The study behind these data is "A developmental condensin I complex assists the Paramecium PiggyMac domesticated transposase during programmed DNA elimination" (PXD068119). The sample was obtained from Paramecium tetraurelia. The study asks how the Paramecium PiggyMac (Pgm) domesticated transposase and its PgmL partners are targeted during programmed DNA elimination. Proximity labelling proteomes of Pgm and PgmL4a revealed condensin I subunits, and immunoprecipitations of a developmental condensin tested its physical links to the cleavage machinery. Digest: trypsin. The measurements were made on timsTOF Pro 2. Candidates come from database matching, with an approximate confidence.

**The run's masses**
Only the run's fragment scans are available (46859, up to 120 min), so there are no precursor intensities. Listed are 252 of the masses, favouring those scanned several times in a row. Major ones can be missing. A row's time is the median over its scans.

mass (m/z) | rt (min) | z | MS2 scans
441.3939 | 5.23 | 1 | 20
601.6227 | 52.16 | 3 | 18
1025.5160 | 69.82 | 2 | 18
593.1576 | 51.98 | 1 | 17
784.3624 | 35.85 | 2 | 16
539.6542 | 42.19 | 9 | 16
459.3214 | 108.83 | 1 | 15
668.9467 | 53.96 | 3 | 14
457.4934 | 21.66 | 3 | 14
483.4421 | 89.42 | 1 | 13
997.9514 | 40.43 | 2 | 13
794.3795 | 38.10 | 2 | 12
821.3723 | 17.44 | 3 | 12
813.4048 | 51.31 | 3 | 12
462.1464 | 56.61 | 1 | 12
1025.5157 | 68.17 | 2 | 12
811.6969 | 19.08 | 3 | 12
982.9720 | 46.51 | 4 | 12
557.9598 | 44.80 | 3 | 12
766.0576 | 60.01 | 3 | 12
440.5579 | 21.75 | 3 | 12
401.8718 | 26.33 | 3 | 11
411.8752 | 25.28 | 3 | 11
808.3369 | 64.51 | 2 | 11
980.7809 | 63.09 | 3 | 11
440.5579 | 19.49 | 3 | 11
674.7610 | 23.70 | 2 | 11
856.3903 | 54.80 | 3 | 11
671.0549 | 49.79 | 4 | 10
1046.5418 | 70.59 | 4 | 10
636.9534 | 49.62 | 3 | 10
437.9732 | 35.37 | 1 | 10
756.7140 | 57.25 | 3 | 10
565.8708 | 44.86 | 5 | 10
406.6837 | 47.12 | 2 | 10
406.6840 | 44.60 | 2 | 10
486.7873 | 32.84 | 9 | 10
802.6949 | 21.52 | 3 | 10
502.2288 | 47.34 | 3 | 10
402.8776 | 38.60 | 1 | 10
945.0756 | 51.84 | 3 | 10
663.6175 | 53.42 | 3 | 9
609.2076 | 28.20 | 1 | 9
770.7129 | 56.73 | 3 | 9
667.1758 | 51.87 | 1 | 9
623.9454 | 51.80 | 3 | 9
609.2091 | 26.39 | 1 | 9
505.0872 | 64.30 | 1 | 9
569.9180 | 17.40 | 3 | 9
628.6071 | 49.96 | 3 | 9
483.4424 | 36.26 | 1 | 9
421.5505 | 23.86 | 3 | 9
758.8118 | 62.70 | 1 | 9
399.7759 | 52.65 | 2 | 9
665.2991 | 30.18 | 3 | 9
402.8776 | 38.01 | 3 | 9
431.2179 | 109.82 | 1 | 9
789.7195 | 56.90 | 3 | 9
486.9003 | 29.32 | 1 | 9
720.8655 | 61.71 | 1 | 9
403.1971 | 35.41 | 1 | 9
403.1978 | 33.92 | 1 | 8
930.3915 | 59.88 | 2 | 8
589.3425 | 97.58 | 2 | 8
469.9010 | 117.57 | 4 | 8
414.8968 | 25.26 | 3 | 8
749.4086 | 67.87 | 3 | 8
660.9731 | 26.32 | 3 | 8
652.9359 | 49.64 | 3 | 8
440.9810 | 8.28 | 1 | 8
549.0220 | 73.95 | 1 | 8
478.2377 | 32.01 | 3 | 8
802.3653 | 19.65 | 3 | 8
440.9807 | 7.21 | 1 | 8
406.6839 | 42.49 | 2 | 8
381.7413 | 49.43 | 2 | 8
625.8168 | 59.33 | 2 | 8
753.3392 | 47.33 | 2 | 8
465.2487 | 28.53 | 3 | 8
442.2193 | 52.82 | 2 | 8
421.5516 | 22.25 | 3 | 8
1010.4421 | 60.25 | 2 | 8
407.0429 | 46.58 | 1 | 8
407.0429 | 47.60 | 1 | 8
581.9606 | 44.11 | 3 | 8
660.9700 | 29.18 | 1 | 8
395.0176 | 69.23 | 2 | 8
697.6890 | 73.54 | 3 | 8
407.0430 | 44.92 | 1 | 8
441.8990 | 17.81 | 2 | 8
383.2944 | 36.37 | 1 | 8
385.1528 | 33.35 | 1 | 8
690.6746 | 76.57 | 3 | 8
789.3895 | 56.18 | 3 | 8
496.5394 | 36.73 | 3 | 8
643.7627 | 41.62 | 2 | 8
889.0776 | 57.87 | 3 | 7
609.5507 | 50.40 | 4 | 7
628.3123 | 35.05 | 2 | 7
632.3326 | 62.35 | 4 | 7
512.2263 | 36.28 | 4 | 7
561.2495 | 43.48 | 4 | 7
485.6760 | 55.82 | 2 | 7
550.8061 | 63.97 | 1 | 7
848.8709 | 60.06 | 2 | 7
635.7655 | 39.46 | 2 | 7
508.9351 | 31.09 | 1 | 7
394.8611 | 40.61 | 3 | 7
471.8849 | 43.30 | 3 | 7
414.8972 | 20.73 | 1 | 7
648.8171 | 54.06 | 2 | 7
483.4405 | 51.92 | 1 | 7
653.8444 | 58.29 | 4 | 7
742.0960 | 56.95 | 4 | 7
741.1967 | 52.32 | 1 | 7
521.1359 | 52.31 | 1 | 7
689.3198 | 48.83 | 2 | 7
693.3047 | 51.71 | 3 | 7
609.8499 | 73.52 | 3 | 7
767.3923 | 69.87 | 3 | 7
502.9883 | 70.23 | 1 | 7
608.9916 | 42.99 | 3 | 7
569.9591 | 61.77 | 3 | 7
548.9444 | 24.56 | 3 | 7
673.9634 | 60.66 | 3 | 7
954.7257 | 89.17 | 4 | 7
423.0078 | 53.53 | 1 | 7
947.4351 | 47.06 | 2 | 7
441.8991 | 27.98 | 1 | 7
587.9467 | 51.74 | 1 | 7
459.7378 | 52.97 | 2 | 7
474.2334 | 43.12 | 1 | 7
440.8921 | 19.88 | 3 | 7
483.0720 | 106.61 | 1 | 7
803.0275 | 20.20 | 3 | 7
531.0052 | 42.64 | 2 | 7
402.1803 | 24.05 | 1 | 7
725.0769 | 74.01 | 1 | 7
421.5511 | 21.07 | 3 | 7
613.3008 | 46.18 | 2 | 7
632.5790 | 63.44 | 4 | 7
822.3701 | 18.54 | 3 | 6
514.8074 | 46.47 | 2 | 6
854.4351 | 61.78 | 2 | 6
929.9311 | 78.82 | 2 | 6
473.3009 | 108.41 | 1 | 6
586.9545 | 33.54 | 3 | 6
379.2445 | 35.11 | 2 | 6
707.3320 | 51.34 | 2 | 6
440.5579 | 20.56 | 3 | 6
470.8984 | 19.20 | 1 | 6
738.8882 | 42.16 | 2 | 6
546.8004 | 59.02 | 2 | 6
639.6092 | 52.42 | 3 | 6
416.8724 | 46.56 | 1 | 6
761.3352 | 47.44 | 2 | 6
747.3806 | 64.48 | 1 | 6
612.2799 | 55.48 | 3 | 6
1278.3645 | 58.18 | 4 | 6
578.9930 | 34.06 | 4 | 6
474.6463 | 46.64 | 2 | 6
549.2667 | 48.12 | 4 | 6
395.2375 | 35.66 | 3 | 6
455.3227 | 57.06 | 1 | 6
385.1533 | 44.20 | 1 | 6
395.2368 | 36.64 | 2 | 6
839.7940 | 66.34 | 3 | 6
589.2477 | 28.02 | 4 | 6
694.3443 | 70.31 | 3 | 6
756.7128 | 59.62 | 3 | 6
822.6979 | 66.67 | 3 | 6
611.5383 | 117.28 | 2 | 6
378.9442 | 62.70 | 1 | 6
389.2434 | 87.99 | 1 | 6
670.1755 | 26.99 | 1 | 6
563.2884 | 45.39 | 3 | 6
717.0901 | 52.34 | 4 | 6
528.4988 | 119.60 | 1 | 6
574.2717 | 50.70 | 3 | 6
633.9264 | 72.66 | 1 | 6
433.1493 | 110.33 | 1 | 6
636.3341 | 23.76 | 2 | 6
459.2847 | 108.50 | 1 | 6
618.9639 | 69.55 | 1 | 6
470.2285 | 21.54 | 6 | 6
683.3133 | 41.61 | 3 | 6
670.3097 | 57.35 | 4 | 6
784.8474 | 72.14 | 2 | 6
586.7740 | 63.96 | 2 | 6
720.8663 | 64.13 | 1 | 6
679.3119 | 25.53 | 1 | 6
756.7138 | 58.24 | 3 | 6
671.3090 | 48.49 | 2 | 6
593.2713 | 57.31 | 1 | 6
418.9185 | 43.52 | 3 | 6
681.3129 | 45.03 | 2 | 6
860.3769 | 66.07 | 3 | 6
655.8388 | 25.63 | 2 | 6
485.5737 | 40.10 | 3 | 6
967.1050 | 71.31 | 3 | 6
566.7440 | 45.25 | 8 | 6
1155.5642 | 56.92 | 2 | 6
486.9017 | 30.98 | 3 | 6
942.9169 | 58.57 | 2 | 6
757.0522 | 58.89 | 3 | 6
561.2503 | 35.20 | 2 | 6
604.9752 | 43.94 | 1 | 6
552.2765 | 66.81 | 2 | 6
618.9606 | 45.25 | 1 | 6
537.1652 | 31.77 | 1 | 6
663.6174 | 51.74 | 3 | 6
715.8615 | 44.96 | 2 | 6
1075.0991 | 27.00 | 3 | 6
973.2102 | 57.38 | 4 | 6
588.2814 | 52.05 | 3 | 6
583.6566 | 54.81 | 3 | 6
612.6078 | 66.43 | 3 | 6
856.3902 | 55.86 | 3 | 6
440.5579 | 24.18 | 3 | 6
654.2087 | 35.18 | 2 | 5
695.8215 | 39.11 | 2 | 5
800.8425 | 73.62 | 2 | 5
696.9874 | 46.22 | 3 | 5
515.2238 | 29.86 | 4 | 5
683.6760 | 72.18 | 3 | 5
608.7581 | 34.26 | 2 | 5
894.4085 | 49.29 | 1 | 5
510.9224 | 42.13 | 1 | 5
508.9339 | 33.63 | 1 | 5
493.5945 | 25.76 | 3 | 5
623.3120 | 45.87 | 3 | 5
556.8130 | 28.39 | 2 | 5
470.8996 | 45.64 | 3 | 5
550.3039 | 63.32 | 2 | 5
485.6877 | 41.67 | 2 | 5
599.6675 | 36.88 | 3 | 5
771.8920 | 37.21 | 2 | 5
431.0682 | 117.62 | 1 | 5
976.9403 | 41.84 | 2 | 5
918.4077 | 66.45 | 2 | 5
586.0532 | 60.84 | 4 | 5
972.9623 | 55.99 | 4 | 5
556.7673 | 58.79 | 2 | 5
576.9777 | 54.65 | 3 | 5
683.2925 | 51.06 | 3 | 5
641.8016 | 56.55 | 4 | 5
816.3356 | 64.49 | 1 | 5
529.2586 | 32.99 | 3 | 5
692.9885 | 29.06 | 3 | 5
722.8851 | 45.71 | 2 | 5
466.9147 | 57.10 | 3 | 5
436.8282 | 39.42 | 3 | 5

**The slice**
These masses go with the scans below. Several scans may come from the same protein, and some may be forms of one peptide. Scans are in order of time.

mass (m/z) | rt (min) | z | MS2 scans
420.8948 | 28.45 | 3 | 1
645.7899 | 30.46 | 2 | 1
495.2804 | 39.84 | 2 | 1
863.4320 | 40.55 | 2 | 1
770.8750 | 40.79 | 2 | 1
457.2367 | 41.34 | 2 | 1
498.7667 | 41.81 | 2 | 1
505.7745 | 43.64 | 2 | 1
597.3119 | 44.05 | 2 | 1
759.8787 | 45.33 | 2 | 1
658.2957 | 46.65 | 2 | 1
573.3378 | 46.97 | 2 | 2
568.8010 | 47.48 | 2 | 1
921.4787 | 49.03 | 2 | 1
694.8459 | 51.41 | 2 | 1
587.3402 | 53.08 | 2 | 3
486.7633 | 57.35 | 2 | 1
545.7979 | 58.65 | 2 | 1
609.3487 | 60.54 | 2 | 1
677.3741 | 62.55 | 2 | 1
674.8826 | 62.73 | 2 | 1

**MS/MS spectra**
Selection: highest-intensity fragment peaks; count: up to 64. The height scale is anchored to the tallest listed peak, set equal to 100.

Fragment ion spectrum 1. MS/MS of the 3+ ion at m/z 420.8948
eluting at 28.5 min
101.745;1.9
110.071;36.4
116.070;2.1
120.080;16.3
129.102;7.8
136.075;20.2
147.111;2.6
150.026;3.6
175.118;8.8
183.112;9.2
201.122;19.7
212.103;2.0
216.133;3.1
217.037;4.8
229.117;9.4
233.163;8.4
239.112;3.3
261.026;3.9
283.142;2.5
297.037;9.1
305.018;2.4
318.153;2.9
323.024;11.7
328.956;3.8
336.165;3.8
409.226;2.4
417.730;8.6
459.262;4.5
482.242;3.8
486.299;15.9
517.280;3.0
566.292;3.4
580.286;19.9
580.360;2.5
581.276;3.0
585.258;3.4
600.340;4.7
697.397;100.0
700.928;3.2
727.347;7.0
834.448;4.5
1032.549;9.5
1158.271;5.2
Assigned peaks: imm(H) = 110.071, y1 = 175.118, a2 = 201.122, PN internal = 212.103, b2 = 229.117, TH internal = 239.112, PTH-18 internal = 318.153, PTH internal = 336.165, y7^2 = 417.730, y4 = 486.299, y5 = 600.340, y6 = 697.397, y7 = 834.448, y9 = 1032.549
Suggested sequence: IDPTHPNPTLR
Certainty: secure
From: glutamine--tRNA ligase (GSPATT00032125001, A0BTM6)

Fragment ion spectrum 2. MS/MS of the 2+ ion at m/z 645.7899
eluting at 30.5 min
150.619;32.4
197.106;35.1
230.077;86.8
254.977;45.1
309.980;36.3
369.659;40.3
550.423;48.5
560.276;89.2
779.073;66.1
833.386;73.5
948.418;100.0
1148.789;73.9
Assigned peaks: b2 = 230.077, y4 = 560.276, y6 = 833.386, y7 = 948.418
Suggested sequence: DNLDIC[Carbamidomethyl]EQQR
Certainty: probable
From: Polyadenylate-binding protein (GSPATT00030569001, A0BN15)

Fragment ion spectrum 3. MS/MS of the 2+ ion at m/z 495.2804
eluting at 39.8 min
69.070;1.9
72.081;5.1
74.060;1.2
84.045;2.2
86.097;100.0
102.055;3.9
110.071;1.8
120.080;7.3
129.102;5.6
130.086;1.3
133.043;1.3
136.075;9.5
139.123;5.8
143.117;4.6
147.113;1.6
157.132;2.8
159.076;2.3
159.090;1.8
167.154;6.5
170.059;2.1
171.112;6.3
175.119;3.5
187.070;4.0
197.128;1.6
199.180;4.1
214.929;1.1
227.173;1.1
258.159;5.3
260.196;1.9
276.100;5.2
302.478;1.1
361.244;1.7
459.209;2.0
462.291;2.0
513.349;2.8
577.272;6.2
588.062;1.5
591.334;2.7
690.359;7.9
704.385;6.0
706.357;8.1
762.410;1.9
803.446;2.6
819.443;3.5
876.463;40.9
Assigned peaks: imm(T) = 74.060, imm(E-18) = 84.045, imm(L/I) = 86.097, imm(E) = 102.055, y1-18 = 129.102, y1-17 = 130.086, a2 = 143.117, y1 = 147.113, b2 = 171.112, y2 = 260.196, y3 = 361.244, LDET internal = 459.209, y4 = 462.291, y5 = 591.334, y6 = 706.357, y7 = 819.443, y8 = 876.463
Suggested sequence: IGLDETTIK
Certainty: secure
From: glutamine--tRNA ligase (GSPATT00032125001, A0BTM6)

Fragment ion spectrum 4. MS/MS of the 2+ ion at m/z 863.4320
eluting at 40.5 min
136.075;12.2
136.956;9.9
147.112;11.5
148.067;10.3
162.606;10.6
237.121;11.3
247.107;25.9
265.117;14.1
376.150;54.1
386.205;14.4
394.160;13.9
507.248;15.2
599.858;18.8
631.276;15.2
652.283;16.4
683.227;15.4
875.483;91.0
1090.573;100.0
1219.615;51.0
Assigned peaks: imm(Y) = 136.075, y1 = 147.112, a2 = 237.121, b2-18 = 247.107, b2 = 265.117, b3-18 = 376.150, y3-18 = 386.205, b3 = 394.160, b4 = 507.248, y8 = 875.483, y10 = 1090.573, y11 = 1219.615
Suggested sequence: YTELESQGTTVIQEK
Certainty: probable
From: Uncharacterized protein (GSPATT00009219001, A0CPW0)

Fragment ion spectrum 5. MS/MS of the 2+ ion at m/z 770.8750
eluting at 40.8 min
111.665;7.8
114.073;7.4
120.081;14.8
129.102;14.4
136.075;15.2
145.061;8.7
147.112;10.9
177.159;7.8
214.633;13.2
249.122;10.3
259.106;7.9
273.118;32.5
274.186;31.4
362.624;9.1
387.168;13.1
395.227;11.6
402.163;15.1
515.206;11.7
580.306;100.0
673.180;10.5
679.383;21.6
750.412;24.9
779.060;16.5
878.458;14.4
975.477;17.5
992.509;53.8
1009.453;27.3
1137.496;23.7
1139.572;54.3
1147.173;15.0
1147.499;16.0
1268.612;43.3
Assigned peaks: imm(F) = 120.081, y1-18 = 129.102, b2 = 145.061, y1 = 147.112, TF internal = 249.122, b3 = 273.118, y3 = 395.227, b4 = 402.163, y5 = 580.306, y6 = 679.383, y7 = 750.412, y8 = 878.458, y9-17 = 975.477, y9 = 992.509, y10 = 1139.572, y11 = 1268.612
Suggested sequence: SGQEFNQAVGQTFK
Certainty: secure
From: PAZ and PIWI domain protein (PTIWI13, Q3SE57)

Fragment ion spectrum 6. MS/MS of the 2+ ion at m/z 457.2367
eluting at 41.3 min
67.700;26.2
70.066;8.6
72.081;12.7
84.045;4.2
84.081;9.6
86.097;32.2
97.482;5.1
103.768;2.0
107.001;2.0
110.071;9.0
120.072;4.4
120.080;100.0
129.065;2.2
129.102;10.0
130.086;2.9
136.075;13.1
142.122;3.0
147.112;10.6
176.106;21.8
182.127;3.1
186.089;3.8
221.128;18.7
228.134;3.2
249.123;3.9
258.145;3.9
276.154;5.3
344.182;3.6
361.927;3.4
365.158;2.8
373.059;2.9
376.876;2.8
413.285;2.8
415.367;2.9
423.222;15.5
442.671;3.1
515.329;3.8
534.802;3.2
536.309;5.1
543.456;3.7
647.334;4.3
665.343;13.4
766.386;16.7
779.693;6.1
Assigned peaks: imm(E-18) = 84.045, imm(K-17) = 84.081, imm(L/I) = 86.097, imm(F) = 120.080, y1-18 = 129.102, y1-17 = 130.086, y1 = 147.112, a2 = 221.128, b2 = 249.123, y2-18 = 258.145, y2 = 276.154, TEI internal = 344.182, y3 = 423.222, y4 = 536.309, y5-18 = 647.334, y5 = 665.343, y6 = 766.386
Suggested sequence: FTEIFEK
Certainty: probable
From: tRNA (adenine(58)-N(1))-methyltransferase non-catalytic subunit TRM6 (GSPATT00001289001, A0CWC0)

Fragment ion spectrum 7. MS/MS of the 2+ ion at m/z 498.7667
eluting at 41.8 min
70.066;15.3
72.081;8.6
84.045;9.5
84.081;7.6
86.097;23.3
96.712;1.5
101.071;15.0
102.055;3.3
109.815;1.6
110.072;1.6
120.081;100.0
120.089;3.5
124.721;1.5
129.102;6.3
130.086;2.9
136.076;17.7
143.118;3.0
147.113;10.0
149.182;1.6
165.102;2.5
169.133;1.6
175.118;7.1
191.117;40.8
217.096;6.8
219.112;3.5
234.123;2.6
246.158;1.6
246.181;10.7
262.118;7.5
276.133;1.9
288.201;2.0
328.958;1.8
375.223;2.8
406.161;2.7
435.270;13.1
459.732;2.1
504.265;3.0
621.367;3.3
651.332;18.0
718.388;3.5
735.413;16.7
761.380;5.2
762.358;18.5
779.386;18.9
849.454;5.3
Assigned peaks: imm(V) = 72.081, imm(L/I) = 86.097, imm(F) = 120.081, y1 = 175.118, a2 = 234.123, b2 = 262.118, y2 = 288.201, y3 = 435.270, y5 = 621.367, y6-17 = 718.388, y6 = 735.413, y7 = 849.454
Suggested sequence: FNNSVFIR
Certainty: secure
From: Polyadenylate-binding protein (GSPATT00030569001, A0BN15)
Probably co-isolated: AFQFEEVK, 2+, precursor 499.25. Ions: y1 = 147.113, b2 = 219.112, y2 = 246.181, y3 = 375.223, y4 = 504.265, y5 = 651.332, y6 = 779.386

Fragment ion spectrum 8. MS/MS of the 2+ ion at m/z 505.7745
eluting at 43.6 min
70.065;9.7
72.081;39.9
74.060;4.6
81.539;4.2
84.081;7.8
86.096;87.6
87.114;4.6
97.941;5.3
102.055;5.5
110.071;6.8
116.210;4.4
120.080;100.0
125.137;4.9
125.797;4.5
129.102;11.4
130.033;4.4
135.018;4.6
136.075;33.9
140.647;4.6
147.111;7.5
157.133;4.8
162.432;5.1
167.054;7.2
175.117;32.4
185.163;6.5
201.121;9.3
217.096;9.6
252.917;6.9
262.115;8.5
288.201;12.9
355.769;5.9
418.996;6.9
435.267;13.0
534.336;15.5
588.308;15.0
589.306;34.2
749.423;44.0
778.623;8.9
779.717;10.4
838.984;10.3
Assigned peaks: imm(V) = 72.081, imm(L/I) = 86.096, imm(F) = 120.080, y1 = 175.117, b2 = 262.115, y2 = 288.201, y3 = 435.267, y4 = 534.336, y6 = 749.423
Suggested sequence: FNSQVFIR
Certainty: secure
From: a variant or close relative of Polyadenylate-binding protein (GSPATT00030569001, A0BN15)

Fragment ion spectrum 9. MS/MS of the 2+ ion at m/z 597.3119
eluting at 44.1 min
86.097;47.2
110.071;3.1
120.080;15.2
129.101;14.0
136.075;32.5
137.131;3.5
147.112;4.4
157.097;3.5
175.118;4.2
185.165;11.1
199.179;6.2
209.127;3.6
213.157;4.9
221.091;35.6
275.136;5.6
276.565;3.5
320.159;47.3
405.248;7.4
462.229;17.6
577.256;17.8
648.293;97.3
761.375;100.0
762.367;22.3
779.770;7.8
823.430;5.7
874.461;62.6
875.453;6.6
Assigned peaks: imm(L/I) = 86.097, GV-28 internal = 129.101, imm(Y) = 136.075, GV internal = 157.097, y1 = 175.118, VI-28 internal = 185.165, VI internal = 213.157, b2 = 221.091, b3 = 320.159, y4 = 462.229, y5 = 577.256, y6 = 648.293, y7 = 761.375, y8 = 874.461
Suggested sequence: YGVILADETGR
Certainty: secure
From: mannose-1-phosphate guanylyltransferase (GSPATT00001206001, A0CW37)

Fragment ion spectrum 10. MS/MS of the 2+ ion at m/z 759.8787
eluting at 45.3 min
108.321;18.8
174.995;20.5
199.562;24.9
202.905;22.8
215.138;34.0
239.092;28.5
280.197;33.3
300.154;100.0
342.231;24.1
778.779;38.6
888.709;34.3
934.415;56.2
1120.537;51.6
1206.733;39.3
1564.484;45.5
Assigned peaks: a2 = 215.138, b3 = 300.154, y8 = 934.415, y10 = 1120.537
Suggested sequence: IEGVSVC[Carbamidomethyl]GEDVQVK
Certainty: uncertain
From: mannose-1-phosphate guanylyltransferase (GSPATT00001206001, A0CW37), if the peptide is right

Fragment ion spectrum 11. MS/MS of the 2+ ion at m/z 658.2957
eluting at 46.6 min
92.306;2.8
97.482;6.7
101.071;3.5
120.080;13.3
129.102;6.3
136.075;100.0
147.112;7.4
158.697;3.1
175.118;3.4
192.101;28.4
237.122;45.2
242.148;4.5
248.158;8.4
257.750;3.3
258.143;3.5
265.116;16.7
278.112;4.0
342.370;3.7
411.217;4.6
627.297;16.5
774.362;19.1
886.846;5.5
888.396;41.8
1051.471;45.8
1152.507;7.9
Assigned peaks: imm(F) = 120.080, y1-18 = 129.102, imm(Y) = 136.075, y1 = 147.112, a2 = 237.122, y2 = 248.158, b2 = 265.116, YN internal = 278.112, y3 = 411.217, y5 = 627.297, y6 = 774.362, y7 = 888.396, y8 = 1051.471, y9 = 1152.507
Suggested sequence: YTYNFSEYTK
Certainty: secure
From: glutamine--tRNA ligase (GSPATT00032125001, A0BTM6)

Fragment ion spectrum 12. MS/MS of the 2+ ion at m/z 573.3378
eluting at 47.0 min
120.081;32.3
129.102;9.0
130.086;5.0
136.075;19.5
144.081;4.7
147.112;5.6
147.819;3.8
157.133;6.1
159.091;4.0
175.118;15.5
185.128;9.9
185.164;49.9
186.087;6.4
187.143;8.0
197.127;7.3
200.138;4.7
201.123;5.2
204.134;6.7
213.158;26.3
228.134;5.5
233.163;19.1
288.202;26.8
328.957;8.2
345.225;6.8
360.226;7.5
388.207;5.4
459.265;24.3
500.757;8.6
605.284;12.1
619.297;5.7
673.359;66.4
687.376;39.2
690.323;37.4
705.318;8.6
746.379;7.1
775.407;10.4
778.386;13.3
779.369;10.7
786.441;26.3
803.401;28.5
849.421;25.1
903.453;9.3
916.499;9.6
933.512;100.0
Assigned peaks: imm(F) = 120.081, y1-18 = 129.102, y1-17 = 130.086, y1 = 147.112, a2 = 185.164, y2 = 204.134, b2 = 213.158, AVG internal = 228.134, b3 = 360.226, y7 = 673.359, y8 = 786.441, y9 = 933.512
Suggested sequence: IVFIGNQAVGK
Certainty: secure
From: Uncharacterized protein (GSPATT00028427001, A0BFS5)

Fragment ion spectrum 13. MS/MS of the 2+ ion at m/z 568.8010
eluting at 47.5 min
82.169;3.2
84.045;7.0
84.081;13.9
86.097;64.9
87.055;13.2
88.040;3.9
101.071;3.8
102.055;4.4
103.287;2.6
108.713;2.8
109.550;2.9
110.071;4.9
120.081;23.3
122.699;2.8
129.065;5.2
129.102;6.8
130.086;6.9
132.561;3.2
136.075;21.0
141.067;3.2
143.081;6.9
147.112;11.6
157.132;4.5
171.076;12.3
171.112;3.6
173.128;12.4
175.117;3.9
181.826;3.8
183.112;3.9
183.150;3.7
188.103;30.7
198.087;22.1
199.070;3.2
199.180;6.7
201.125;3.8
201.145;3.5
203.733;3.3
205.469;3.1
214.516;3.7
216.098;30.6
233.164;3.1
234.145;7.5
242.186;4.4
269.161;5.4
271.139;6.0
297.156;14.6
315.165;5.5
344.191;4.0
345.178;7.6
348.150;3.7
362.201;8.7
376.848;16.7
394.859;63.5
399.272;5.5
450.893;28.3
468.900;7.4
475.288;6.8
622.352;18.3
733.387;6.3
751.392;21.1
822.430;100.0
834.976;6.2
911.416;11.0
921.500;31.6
Assigned peaks: imm(E-18) = 84.045, imm(K-17) = 84.081, imm(L/I) = 86.097, a1 = 87.055, imm(Q) = 101.071, imm(E) = 102.055, imm(F) = 120.081, y1-18 = 129.102, y1-17 = 130.086, y1 = 147.112, VA internal = 171.112, a2 = 188.103, b2-18 = 198.087, b2-17 = 199.070, b2 = 216.098, y2 = 234.145, b3-18 = 297.156, b3 = 315.165, y3-18 = 344.191, y3-17 = 345.178, y3 = 362.201, y4 = 475.288, y5 = 622.352, y6-18 = 733.387, y6 = 751.392, y7 = 822.430, y8 = 921.500
Suggested sequence: NTVAEFLQSK
Certainty: secure
From: glutamine--tRNA ligase (GSPATT00032125001, A0BTM6)

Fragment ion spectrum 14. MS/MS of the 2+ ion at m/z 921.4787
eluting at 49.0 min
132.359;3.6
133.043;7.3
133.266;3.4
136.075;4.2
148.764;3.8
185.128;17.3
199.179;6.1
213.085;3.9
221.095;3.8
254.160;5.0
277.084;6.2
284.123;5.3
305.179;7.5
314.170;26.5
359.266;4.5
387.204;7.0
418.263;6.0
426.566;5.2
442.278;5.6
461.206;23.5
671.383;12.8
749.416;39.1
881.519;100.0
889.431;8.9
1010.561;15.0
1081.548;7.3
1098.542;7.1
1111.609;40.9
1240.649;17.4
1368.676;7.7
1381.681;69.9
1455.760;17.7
Assigned peaks: imm(C(cam)) = 133.043, a2 = 199.179, b3 = 387.204, y4 = 442.278, y7 = 671.383, y9 = 881.519, y10 = 1010.561, y11 = 1111.609, y12 = 1240.649
Suggested sequence: IIC[Carbamidomethyl]SQETEPLGTAGPIR
Certainty: probable
From: mannose-1-phosphate guanylyltransferase (GSPATT00001206001, A0CW37)

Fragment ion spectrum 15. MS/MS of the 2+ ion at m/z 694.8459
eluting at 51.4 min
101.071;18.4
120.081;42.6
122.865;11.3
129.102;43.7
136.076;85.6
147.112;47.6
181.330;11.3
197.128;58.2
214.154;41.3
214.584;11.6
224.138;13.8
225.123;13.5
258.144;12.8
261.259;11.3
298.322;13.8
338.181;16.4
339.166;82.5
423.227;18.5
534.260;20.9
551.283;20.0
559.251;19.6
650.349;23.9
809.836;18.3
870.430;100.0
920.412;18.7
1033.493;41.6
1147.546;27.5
Assigned peaks: a1 = 101.071, imm(F) = 120.081, y1-18 = 129.102, imm(Y) = 136.076, y1 = 147.112, a2 = 214.154, b2-18 = 224.138, b2-17 = 225.123, y2-18 = 258.144, b3-18 = 338.181, b3-17 = 339.166, y3 = 423.227, y4-17 = 534.260, y4 = 551.283, b5-17 = 559.251, y5 = 650.349, y7 = 870.430, y8 = 1033.493, y9 = 1147.546
Suggested sequence: QLNYGYVQFEK
Certainty: secure
From: Polyadenylate-binding protein (GSPATT00030569001, A0BN15)

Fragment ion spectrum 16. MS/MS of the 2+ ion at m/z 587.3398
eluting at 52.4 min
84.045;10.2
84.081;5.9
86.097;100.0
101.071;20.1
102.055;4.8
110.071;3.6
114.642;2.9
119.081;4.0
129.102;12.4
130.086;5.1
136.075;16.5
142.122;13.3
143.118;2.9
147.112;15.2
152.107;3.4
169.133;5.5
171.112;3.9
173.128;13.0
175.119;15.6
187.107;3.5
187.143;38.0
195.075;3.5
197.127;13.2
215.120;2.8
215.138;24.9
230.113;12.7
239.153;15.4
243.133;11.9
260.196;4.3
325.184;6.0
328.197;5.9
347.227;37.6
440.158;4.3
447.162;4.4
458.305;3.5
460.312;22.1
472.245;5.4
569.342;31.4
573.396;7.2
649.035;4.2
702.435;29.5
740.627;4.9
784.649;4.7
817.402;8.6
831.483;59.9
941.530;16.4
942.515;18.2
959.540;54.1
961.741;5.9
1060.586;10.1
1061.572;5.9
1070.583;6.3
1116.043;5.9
Assigned peaks: imm(E-18) = 84.045, imm(K-17) = 84.081, imm(L/I) = 86.097, imm(Q) = 101.071, imm(E) = 102.055, y1-18 = 129.102, y1-17 = 130.086, y1 = 147.112, a2 = 187.143, b2-18 = 197.127, b2 = 215.138, TQ internal = 230.113, EI internal = 243.133, y2 = 260.196, b3-18 = 325.184, y3 = 347.227, y4 = 460.312, y5 = 573.396, y6 = 702.435, y7 = 831.483, y8-18 = 941.530, y8-17 = 942.515, y8 = 959.540, y9 = 1060.586
Suggested sequence: LTQEEILSLK
Certainty: secure
From: tRNA (adenine(58)-N(1))-methyltransferase non-catalytic subunit TRM6 (GSPATT00001289001, A0CWC0)

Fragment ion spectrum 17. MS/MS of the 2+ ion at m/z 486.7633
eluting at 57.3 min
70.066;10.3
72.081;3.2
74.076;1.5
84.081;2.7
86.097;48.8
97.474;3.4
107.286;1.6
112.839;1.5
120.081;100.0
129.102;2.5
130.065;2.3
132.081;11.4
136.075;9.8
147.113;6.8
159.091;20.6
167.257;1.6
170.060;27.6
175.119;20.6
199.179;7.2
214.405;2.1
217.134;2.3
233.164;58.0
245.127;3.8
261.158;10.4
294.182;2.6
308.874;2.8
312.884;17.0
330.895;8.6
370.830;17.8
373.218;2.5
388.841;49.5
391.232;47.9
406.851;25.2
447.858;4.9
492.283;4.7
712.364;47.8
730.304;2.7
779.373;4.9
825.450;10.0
Assigned peaks: imm(P) = 70.066, imm(K-17) = 84.081, imm(L/I) = 86.097, imm(F) = 120.081, y1-18 = 129.102, imm(Y) = 136.075, y1 = 147.113, PF-28 internal = 217.134, a2 = 233.164, PF internal = 245.127, b2 = 261.158, y2 = 294.182, y3 = 391.232, y4 = 492.283, y6 = 712.364, y7 = 825.450
Suggested sequence: FLGYTPFK
Certainty: secure
From: glutamine--tRNA ligase (GSPATT00032125001, A0BTM6)

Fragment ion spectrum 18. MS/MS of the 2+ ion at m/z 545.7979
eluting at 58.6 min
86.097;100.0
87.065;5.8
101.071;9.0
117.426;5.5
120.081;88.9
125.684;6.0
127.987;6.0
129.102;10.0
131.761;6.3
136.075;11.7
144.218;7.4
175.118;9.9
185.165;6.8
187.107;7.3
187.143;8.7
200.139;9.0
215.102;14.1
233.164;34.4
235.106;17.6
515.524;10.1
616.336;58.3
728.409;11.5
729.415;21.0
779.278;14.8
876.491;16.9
Assigned peaks: imm(L/I) = 86.097, imm(Q) = 101.071, imm(F) = 120.081, y1 = 175.118, a2 = 187.107, b2 = 215.102, y5 = 616.336, y6 = 729.415, y7 = 876.491
Suggested sequence: VDFLEAQLR
Certainty: secure
From: Uncharacterized protein (GSPATT00014740001, A0D9U2)

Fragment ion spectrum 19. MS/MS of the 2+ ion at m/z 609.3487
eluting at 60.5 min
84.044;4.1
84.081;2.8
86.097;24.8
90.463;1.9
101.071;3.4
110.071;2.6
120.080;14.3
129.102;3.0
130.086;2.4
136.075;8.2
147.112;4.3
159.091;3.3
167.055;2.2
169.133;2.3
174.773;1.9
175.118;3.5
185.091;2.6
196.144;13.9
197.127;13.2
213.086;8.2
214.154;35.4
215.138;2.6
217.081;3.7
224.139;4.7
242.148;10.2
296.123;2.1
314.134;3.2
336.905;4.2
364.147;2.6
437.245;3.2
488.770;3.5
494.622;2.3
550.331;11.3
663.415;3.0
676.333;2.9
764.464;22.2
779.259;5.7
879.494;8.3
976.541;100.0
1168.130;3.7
Assigned peaks: imm(Q-17) = 84.044, imm(L/I) = 86.097, a1 = 101.071, imm(Y) = 136.075, y1 = 175.118, PD-28 internal = 185.091, TI-18 internal = 197.127, PD internal = 213.086, a2 = 214.154, TI internal = 215.138, DT internal = 217.081, b2-18 = 224.139, b2 = 242.148, PDT-18 internal = 296.123, PDT internal = 314.134, y3 = 437.245, y8^2 = 488.770, y4 = 550.331, y5 = 663.415, y6 = 764.464, y7 = 879.494, y8 = 976.541
Suggested sequence: QLPDTILVYR
Certainty: secure
From: PAZ and PIWI domain protein (PTIWI13, Q3SE57)

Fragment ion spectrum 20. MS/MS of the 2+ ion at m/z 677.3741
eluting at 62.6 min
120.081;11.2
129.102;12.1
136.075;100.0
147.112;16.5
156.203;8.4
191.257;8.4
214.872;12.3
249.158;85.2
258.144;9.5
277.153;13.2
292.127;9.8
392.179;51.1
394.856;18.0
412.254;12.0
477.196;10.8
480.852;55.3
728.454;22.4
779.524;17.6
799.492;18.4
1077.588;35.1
Assigned peaks: y1-18 = 129.102, imm(Y) = 136.075, y1 = 147.112, a2 = 249.158, y2-17 = 258.144, b2 = 277.153, b3 = 392.179, AVQL internal = 412.254, y6 = 728.454, y7 = 799.492, y9 = 1077.588
Suggested sequence: LYDYAVQLIQK
Certainty: secure
From: glutamine--tRNA ligase (GSPATT00032125001, A0BTM6)

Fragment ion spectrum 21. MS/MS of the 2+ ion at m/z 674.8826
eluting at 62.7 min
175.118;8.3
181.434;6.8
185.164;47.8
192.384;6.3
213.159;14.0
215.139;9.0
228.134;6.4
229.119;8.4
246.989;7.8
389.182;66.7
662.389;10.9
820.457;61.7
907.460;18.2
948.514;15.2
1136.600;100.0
Assigned peaks: y1 = 175.118, a2 = 185.164, b2 = 213.159, LN internal = 228.134, y5 = 662.389, y7 = 820.457, y8 = 948.514, y10 = 1136.600
Suggested sequence: VLSTQSALNFIR
Certainty: probable
From: PAZ and PIWI domain protein (PTIWI13, Q3SE57)

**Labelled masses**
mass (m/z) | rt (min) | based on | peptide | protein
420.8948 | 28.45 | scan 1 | IDPTHPNPTLR | glutamine--tRNA ligase (A0BTM6)
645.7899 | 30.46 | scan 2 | DNLDIC[Carbamidomethyl]EQQR | Polyadenylate-binding protein (A0BN15)
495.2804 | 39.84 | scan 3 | IGLDETTIK | glutamine--tRNA ligase (A0BTM6)
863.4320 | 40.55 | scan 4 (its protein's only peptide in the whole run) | YTELESQGTTVIQEK | Uncharacterized protein (A0CPW0) (rests on one peptide)
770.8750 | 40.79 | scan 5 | SGQEFNQAVGQTFK | PTIWI13
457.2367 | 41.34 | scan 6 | FTEIFEK | tRNA (adenine(58)-N(1))-methyltransferase non-catalytic subunit TRM6 (A0CWC0)
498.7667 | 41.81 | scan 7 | FNNSVFIR | Polyadenylate-binding protein (A0BN15)
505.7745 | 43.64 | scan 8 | FNSQVFIR | a variant or close relative of Polyadenylate-binding protein (A0BN15)
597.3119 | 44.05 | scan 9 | YGVILADETGR | mannose-1-phosphate guanylyltransferase (A0CW37)
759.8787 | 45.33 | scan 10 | IEGVSVC[Carbamidomethyl]GEDVQVK (uncertain) | mannose-1-phosphate guanylyltransferase (A0CW37), if the peptide is right
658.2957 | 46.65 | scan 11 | YTYNFSEYTK | glutamine--tRNA ligase (A0BTM6)
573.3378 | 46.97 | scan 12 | IVFIGNQAVGK | Uncharacterized protein (A0BFS5)
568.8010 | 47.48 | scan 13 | NTVAEFLQSK | glutamine--tRNA ligase (A0BTM6)
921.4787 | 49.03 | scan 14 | IIC[Carbamidomethyl]SQETEPLGTAGPIR | mannose-1-phosphate guanylyltransferase (A0CW37)
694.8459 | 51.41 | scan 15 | QLNYGYVQFEK | Polyadenylate-binding protein (A0BN15)
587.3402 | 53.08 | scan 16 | LTQEEILSLK | tRNA (adenine(58)-N(1))-methyltransferase non-catalytic subunit TRM6 (A0CWC0)
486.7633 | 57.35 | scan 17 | FLGYTPFK | glutamine--tRNA ligase (A0BTM6)
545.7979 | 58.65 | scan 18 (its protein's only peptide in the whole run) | VDFLEAQLR | Uncharacterized protein (A0D9U2) (rests on one peptide)
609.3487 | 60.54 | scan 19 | QLPDTILVYR | PTIWI13
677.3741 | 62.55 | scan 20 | LYDYAVQLIQK | glutamine--tRNA ligase (A0BTM6)
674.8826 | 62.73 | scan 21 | VLSTQSALNFIR | PTIWI13

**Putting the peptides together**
- Scans 1, 3, 11, 13, 17 and 20: 6 peptides of glutamine--tRNA ligase (GSPATT00032125001, A0BTM6). These scans cover residues 11-19, 122-131, 139-148, 308-315, 326-336 and 392-402 of its 785 residues.
- Scans 2, 7, 8 and 15: 4 peptides of Polyadenylate-binding protein (GSPATT00030569001, A0BN15) or of its close relatives.
- Scans 5, 19 and 21: 3 peptides of PAZ and PIWI domain protein (PTIWI13, Q3SE57). These scans cover residues 213-224, 596-609 and 623-632 of its 802 residues.
- Scans 6 and 16: 2 peptides of tRNA (adenine(58)-N(1))-methyltransferase non-catalytic subunit TRM6 (GSPATT00001289001, A0CWC0). These scans cover residues 100-109 and 278-284 of its 358 residues.
- Scans 9 and 14: 2 peptides of mannose-1-phosphate guanylyltransferase (GSPATT00001206001, A0CW37). These scans cover residues 75-91 and 146-156 of its 362 residues. Scan 10 may belong here too.